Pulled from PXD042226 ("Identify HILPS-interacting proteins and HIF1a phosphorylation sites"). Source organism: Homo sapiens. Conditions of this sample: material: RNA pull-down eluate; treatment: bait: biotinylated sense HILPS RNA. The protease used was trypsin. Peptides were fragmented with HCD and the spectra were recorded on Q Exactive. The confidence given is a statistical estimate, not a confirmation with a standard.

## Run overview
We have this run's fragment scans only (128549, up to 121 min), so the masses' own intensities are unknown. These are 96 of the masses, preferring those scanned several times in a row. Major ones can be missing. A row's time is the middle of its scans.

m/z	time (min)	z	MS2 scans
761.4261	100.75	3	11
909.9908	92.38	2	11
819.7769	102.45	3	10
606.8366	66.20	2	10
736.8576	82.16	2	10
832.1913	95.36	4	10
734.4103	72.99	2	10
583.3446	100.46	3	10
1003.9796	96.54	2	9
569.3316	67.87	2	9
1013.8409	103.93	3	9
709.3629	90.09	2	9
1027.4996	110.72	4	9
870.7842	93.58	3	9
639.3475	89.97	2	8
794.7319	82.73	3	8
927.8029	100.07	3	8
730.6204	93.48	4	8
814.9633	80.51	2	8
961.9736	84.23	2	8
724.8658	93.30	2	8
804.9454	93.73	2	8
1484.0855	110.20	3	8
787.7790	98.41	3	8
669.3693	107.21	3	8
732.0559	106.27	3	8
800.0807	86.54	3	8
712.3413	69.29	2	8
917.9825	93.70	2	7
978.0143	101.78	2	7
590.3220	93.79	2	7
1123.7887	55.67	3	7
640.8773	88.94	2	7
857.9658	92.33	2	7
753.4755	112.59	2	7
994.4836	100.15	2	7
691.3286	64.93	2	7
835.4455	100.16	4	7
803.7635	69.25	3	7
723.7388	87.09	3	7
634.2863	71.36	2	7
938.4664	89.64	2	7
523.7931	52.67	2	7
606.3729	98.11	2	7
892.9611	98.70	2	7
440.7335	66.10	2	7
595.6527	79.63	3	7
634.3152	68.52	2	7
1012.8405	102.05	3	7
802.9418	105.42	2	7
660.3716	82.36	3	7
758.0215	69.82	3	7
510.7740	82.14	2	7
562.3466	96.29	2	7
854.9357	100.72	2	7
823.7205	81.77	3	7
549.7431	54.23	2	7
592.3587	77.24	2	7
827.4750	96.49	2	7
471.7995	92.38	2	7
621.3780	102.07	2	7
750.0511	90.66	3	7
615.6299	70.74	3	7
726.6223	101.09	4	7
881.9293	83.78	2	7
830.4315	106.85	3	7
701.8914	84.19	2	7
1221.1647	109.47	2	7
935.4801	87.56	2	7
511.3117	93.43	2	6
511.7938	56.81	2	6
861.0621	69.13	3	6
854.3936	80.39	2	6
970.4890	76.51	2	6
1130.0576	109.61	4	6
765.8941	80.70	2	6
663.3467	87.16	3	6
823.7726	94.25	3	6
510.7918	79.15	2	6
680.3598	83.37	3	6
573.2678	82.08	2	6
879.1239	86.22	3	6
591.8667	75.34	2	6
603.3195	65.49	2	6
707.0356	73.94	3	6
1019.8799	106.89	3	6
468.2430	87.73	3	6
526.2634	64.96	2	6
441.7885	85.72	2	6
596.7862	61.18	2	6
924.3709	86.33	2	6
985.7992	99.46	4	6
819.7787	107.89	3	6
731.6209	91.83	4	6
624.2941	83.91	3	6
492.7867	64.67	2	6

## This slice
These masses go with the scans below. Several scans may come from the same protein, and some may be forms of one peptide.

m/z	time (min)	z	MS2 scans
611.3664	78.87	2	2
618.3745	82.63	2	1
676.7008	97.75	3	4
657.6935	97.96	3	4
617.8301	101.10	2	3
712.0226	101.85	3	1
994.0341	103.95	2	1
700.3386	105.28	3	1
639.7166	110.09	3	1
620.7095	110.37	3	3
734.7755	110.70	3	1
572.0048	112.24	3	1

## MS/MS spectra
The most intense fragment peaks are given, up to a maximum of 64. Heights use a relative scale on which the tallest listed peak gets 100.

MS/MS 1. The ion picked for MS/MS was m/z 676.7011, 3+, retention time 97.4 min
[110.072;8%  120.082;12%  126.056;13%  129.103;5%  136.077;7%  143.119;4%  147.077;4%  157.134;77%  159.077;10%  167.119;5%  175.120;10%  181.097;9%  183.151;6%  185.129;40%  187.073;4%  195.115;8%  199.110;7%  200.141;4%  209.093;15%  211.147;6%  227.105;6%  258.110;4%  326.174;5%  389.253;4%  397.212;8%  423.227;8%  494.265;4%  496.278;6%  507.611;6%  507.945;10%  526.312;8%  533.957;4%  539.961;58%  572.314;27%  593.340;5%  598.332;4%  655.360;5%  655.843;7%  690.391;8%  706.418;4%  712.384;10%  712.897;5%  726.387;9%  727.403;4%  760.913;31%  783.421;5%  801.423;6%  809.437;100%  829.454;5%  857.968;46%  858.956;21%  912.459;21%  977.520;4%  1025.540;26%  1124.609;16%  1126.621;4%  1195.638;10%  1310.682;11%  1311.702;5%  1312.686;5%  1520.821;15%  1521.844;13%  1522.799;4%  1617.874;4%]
Assignment: AIEPPPLDAVIE(+57.02)AEHTLR (0.65) / AIEPPPLDAVIEAE(+57.02)HTLR (0.10)
Peaks accounted for (best match):
ion	m/z
Imm-H	110.07
a(2)	157.13
int DA-CO	159.08
b(2)-H2O	167.12
y(1)	175.12
int PL-CO	183.15
b(2)	185.13
int DA	187.07
int PP	195.12
int EP-CO	199.11
int EP-H2O	209.09
int PL	211.15
int EP	227.11
int E(+57.02)A	258.11
int PLD	326.17
y(3)	389.25
int PLDA	397.21
int PPLD	423.23
int PPLDA	494.27
int PLDAV	496.28
y(4)	526.31
y(15)+++	572.31
y(10)++	598.33
y(5)	655.36
y(11)++	655.84
y(12)++	712.38
y(6)	726.39
y(13)++	760.91
y(14)++	809.44
y(15)++	857.97
y(7)	912.46
y(8)	1025.54
y(9)	1124.61
y(10)	1195.64
y(11)	1310.68
y(13)	1520.82
y(14)	1617.87

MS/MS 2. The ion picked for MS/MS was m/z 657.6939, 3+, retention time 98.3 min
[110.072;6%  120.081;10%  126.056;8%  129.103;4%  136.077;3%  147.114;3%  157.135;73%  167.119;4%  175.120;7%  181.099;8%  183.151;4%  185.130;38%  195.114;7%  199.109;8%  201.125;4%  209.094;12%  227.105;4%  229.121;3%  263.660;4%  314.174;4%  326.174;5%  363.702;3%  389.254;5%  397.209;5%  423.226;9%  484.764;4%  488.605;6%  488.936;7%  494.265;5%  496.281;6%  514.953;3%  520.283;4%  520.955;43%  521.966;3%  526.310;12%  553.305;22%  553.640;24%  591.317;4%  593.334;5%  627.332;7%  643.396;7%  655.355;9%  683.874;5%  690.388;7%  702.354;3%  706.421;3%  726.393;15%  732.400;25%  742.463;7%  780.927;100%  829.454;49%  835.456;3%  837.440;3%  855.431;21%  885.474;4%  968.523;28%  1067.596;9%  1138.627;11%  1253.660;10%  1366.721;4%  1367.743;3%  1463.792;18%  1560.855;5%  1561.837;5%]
Assignment: AIEPPPLDAVIEAEHTLR (0.99)
Peaks accounted for:
ion	m/z
Imm-H	110.07
a(2)	157.14
b(2)-H2O	167.12
y(1)	175.12
b(2)	185.13
int PP	195.11
int EP-CO	199.11
int LD-CO	201.13
int EP-H2O	209.09
int EP	227.11
int LD	229.12
y(4)++	263.66
b(3)	314.17
int PLD	326.17
y(6)++	363.70
y(3)	389.25
int PLDA	397.21
int PPLD	423.23
y(8)++	484.76
int PPLDA	494.27
int PLDAV	496.28
int PPPLD	520.28
y(4)	526.31
y(15)+++	553.31
y(15)+++ 13C	553.64
int PPPLDA	591.32
int PPLDAV	593.33
y(11)++	627.33
y(5)	655.36
y(12)++	683.87
y(6)	726.39
y(13)++	732.40
y(14)++	780.93
y(15)++	829.45
y(7)	855.43
y(8)	968.52
y(9)	1067.60
y(10)	1138.63
y(11)	1253.66
y(13)	1463.79
y(14)	1560.86

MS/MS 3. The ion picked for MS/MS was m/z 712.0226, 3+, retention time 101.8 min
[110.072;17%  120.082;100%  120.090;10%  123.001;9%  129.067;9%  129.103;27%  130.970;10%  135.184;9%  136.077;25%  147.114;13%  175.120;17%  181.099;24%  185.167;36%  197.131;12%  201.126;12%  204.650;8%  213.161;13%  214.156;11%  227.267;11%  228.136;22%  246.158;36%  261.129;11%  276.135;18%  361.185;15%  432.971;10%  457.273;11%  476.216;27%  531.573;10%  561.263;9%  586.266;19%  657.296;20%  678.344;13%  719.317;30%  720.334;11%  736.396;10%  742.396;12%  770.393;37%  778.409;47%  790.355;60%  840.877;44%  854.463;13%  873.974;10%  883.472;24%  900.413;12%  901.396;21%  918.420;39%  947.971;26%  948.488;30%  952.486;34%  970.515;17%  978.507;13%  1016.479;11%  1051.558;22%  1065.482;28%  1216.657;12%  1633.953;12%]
Assignment: FSDHVALLSVFQAWD(+57.02)DAR (0.40)
Peaks accounted for:
ion	m/z
Imm-H	110.07
Imm-F	120.08
y(1)	175.12
y(3)++	181.10
int LS	201.13
y(2)	246.16
int FQ	276.14
y(3)	361.19
b(5)	586.27
b(6)	657.30
y(5)	719.32
a(7)	742.40
b(7)	770.39
y(6)	790.36
b(8)	883.47
y(7)-H2O	900.41
y(7)-NH3	901.40
y(7)	918.42
b(9)-H2O	952.49
b(9)	970.52
b(10)-H2O	1051.56
y(8)	1065.48
b(11)	1216.66

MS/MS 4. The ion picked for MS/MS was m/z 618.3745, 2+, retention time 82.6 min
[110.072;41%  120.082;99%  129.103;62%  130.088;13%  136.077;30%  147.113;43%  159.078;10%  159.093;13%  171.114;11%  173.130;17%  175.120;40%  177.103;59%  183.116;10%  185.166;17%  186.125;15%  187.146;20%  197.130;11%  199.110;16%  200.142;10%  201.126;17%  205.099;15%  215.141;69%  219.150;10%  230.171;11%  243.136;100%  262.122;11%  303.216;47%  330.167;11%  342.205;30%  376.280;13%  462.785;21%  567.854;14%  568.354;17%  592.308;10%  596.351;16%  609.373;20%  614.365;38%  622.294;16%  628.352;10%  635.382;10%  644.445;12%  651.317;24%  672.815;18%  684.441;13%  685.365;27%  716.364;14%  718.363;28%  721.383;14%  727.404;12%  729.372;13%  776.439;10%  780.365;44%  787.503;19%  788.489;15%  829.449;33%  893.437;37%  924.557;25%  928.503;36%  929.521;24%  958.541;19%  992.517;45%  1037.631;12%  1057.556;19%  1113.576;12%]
Assignment: TPLHE(+14.02)IALSIK (0.90)
Peaks accounted for:
ion	m/z
Imm-H	110.07
y(1)-H2O	129.10
y(1)-NH3	130.09
y(1)	147.11
a(2)	171.11
b(2)	199.11
y(8)++	462.79
y(10)++	567.85
y(10)++ 13C	568.35
b(5)	592.31
prec-H2O++	609.37
y(6)	644.45
b(7)	776.44
y(7)	787.50
y(8)	924.56
b(9)-H2O	958.54
y(9)	1037.63

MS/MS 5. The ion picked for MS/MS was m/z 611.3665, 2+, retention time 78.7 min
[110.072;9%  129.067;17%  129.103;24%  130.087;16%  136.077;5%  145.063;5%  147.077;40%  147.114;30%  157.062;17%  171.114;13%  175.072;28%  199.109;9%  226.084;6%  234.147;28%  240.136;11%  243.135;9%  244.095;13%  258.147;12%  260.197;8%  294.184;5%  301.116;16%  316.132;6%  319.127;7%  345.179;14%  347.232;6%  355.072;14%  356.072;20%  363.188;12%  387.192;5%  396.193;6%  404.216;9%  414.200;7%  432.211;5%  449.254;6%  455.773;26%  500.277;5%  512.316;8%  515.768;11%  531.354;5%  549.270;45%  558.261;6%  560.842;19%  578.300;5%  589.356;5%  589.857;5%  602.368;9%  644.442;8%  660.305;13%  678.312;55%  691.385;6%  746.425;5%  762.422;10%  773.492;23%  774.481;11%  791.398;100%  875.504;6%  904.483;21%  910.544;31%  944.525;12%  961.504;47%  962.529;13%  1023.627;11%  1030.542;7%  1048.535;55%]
Relative to scan 4, this peptide measures about 14.02 Da lighter. Recurring here: that scan's b(2), y(1) and y(6). Shifted by that mass, divided by the ion's charge: that scan's b(5) to 578.30, b(7) to 762.42, y(7) to 773.49, y(8) to 910.54, y(8)++ to 455.77.
Assignment: TPLHEIALSIK (0.99)
Peaks accounted for:
ion	m/z
Imm-H	110.07
y(1)-H2O	129.10
y(1)-NH3	130.09
y(1)	147.11
a(2)	171.11
b(2)	199.11
y(2)	260.20
b(3)-H2O	294.18
y(3)	347.23
b(4)	449.25
y(8)++	455.77
y(9)++	512.32
y(5)	531.35
y(10)++	560.84
b(5)	578.30
prec-H2O++	602.37
y(6)	644.44
b(6)	691.39
b(7)	762.42
y(7)	773.49
b(8)	875.50
y(8)	910.54
b(9)-H2O	944.53
b(9)	962.53
y(9)	1023.63
Probable co-eluting peptide: SSSGLLEWESK (2+), giving b(2) 175.07, y(2) 234.15, b(4) 319.13, y(3) 363.19, b(5) 432.21, y(4) 549.27, y(5) 678.31, y(6) 791.40, y(7) 904.48, y(8) 961.50, y(9) 1048.54

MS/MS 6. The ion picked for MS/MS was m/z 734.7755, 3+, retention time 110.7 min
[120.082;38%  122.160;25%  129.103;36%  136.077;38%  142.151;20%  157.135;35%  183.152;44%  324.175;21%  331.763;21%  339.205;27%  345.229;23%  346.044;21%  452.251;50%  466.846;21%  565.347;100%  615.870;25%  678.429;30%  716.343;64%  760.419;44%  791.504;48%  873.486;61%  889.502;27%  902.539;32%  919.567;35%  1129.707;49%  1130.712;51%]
Assignment: AISAKGMTLVTPLQLLLFASK (0.90)
Peaks accounted for:
ion	m/z
Imm-F	120.08
y(1)-H2O	129.10
a(2)	157.14
int PLQ	339.21
y(4)	452.25
y(10)++	565.35
y(11)++	615.87
y(6)	678.43
y(7)	791.50
b(9)	873.49
y(8)-NH3	902.54
y(8)	919.57
y(10)	1129.71
y(10) 13C	1130.71

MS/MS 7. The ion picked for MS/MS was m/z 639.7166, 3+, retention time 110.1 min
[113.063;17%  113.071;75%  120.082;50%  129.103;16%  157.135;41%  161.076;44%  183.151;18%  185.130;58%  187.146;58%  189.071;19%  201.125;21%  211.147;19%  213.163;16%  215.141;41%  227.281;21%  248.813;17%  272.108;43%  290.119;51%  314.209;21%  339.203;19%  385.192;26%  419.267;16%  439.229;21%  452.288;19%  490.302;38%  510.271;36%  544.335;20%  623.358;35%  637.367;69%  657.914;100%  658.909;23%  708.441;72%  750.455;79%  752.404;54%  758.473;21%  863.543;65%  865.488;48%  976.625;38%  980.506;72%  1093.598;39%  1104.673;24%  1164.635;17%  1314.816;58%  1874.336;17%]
Assignment: GMTLVTPLQLLLFASK(+57.02)K (0.70)
Peaks accounted for:
ion	m/z
Imm-F	120.08
y(1)-H2O	129.10
a(2)	161.08
int PL-CO	183.15
int TL-CO	187.15
b(2)	189.07
int VT	201.13
int PL	211.15
int LV	213.16
int TL	215.14
b(3)-H2O	272.11
b(3)	290.12
int TLV	314.21
int PLQ	339.20
b(4)-H2O	385.19
y(3)	419.27
int PLQL	452.29
y(4)	490.30
y(9)-NH3++	544.34
y(5)	637.37
y(11)++	657.91
y(12)++	708.44
y(6)	750.46
y(7)	863.54
y(8)	976.63
y(9)	1104.67
y(11)	1314.82

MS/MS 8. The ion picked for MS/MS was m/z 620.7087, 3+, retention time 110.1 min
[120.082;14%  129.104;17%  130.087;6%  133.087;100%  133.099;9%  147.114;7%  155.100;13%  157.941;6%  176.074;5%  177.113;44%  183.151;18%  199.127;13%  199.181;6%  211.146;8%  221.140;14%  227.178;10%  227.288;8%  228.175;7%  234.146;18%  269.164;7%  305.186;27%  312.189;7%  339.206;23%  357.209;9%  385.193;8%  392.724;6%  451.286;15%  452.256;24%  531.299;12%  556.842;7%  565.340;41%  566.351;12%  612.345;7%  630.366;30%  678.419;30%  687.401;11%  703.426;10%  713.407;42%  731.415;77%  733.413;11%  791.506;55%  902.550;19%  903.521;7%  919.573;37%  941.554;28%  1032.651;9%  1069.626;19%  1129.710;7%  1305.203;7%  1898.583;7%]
Against scan 6, this peptide measures about 342.20 Da lighter. Recurring here: that scan's y(4), y(6), y(7), y(8) and y(10). Moved by the same mass: that scan's b(9) to 531.30 (b(5) here).
Assignment: KGMTLVTPLQLLLFASK (0.99)
Peaks accounted for:
ion	m/z
Imm-F	120.08
y(1)-H2O	129.10
y(1)-NH3	130.09
y(1)	147.11
int PL-CO	183.15
int LL-CO	199.18
int PL	211.15
int LL	227.18
y(2)	234.15
y(3)	305.19
int PLQ	339.21
b(7)-H2O++	357.21
y(8)-H2O++	451.29
y(4)	452.26
b(5)	531.30
y(10)-NH3++	556.84
y(5)	565.34
b(6)-H2O	612.35
b(6)	630.37
y(6)	678.42
a(7)	703.43
b(7)-H2O	713.41
b(7)	731.42
y(7)	791.51
y(8)-NH3	902.55
y(8)	919.57
b(9)	941.55
y(9)	1032.65
b(10)	1069.63
y(10)	1129.71

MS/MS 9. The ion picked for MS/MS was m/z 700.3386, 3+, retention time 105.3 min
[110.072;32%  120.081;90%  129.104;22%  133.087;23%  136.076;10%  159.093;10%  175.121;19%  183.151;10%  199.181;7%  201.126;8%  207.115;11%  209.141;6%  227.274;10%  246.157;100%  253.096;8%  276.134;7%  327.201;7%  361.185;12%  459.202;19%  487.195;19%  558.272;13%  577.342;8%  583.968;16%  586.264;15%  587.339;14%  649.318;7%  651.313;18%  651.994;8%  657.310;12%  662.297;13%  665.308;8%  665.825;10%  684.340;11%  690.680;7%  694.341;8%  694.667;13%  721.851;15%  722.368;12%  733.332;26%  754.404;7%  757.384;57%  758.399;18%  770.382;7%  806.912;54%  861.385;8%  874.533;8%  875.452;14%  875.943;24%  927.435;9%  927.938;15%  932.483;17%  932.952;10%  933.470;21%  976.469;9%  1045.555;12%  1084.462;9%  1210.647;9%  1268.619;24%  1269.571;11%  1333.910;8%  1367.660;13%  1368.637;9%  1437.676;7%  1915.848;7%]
Assignment: no reliable match

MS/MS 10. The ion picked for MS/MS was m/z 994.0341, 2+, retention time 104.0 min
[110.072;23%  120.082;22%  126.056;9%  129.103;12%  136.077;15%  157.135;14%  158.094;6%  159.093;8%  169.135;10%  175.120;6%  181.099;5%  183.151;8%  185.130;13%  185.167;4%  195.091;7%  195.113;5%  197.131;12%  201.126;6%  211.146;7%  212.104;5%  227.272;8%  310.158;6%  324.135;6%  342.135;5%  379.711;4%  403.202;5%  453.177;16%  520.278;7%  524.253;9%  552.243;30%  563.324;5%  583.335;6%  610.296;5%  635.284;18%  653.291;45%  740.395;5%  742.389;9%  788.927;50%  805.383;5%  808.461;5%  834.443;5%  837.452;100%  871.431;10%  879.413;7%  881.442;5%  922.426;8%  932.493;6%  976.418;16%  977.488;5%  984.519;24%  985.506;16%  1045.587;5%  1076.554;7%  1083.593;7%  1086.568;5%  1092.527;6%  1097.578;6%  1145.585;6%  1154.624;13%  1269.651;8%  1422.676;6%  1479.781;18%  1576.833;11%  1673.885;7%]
Against scan 2, this peptide measures about 15.99 Da heavier. Recurring here: that scan's b(2) and y(1). Shifted by that mass: scan 2's y(6) to 742.39, y(7) to 871.43, y(8) to 984.52, y(9) to 1083.59, y(10) to 1154.62.
Assignment: AIEPPPLDAVIEAEH(+15.99)TLR (0.70)
Peaks accounted for:
ion	m/z
Imm-H	110.07
a(2)	157.14
y(1)-NH3	158.09
y(1)	175.12
int PL-CO	183.15
b(2)	185.13
int PP	195.11
int PL	211.15
int PPPLD	520.28
y(13)++	740.40
y(6)	742.39
y(14)++	788.93
y(15)++	837.45
y(7)	871.43
y(8)	984.52
y(9)	1083.59
y(10)	1154.62
y(11)	1269.65
y(13)	1479.78
y(14)	1576.83
y(15)	1673.89

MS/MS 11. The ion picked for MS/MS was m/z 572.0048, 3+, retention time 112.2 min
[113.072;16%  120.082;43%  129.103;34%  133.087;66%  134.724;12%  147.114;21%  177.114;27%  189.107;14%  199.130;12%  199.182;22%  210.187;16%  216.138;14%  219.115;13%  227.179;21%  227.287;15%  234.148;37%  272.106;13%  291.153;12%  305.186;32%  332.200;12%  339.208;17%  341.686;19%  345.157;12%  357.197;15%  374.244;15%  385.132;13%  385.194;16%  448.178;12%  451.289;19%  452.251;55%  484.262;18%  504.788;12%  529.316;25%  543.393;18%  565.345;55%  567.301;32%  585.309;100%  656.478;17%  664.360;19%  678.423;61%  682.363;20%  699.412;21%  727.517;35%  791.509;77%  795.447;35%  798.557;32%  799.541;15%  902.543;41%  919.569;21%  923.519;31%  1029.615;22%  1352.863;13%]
Against scan 8, this peptide measures about 146.11 Da lighter. Shared peaks include that scan's y(1), y(2), y(3), y(4), y(5), y(6), y(7) and y(8). Shifted by that mass: scan 8's b(5) to 385.19 (b(4) here), b(6) to 484.26 (b(5) here), b(7) to 585.31 (b(6) here), b(9) to 795.45 (b(8) here), b(10) to 923.52 (b(9) here).
Assignment: GMT(-18.01)LVTPLQLLLFASK (0.60) / GMTLVT(-18.01)PLQLLLFASK (0.25)
Peaks accounted for (best match):
ion	m/z
Imm-F	120.08
y(1)-H2O	129.10
y(1)	147.11
int LL-CO	199.18
y(2)-H2O	216.14
int FA	219.12
int LL	227.18
y(2)	234.15
b(3)	272.11
y(3)	305.19
int LFA	332.20
a(4)	357.20
int LLF	374.24
b(4)	385.19
y(4)	452.25
b(5)	484.26
y(5)	565.35
b(6)-H2O	567.30
b(6)	585.31
b(7)-H2O	664.36
y(6)	678.42
b(7)	682.36
y(7)	791.51
b(8)	795.45
y(8)-NH3	902.54
y(8)	919.57
b(9)	923.52

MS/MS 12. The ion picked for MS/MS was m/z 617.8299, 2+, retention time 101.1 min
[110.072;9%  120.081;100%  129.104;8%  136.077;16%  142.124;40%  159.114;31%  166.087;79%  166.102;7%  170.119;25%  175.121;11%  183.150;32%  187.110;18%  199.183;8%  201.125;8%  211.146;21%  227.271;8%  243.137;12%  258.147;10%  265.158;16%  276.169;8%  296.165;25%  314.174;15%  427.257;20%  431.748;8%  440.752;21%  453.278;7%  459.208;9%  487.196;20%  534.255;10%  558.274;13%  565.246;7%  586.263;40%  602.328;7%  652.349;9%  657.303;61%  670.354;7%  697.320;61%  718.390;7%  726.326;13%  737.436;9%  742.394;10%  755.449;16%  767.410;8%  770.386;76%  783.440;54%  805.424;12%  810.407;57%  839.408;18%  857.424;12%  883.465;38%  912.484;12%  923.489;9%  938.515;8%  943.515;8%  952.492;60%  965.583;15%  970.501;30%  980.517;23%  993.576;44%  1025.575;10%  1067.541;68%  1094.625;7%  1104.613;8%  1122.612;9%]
Assignment: FSDHVALLSVF (0.99)
Peaks accounted for:
ion	m/z
Imm-H	110.07
Imm-F	120.08
y(1)	166.09
y(2)	265.16
b(4)	487.20
a(5)	558.27
b(5)	586.26
b(6)	657.30
a(7)	742.39
b(7)	770.39
b(8)	883.47
b(9)-H2O	952.49
b(9)	970.50

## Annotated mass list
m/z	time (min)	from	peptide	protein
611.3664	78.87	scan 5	TPLHEIALSIK	DHX9
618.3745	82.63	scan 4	TPLHE(+14.02)IALSIK	DHX9
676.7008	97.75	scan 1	AIEPPPLDAVIE(+57.02)AEHTLR (uncertain)	DHX9, if the peptide is right
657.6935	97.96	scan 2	AIEPPPLDAVIEAEHTLR	DHX9
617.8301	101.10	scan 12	FSDHVALLSVF	DHX9
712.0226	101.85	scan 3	FSDHVALLSVFQAWD(+57.02)DAR (only a guess)	DHX9, if the peptide is right
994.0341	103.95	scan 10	AIEPPPLDAVIEAEH(+15.99)TLR (uncertain)	DHX9, if the peptide is right
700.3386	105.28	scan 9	unassigned	-
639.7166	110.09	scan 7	GMTLVTPLQLLLFASK(+57.02)K (uncertain)	DHX9, if the peptide is right
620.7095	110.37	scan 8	KGMTLVTPLQLLLFASK	DHX9
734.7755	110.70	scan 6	AISAKGMTLVTPLQLLLFASK	DHX9
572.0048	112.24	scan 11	GMT(-18.01)LVTPLQLLLFASK (site uncertain)	DHX9

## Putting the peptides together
- Scans 2, 4, 5, 6, 8, 11 and 12: 6 peptides of ATP-dependent RNA helicase A (DHX9, Q08211). These scans cover residues 796-806, 820-837, 912-922 and 1053-1073 of its 1270 residues. Scans 1, 3, 7 and 10 may belong here too.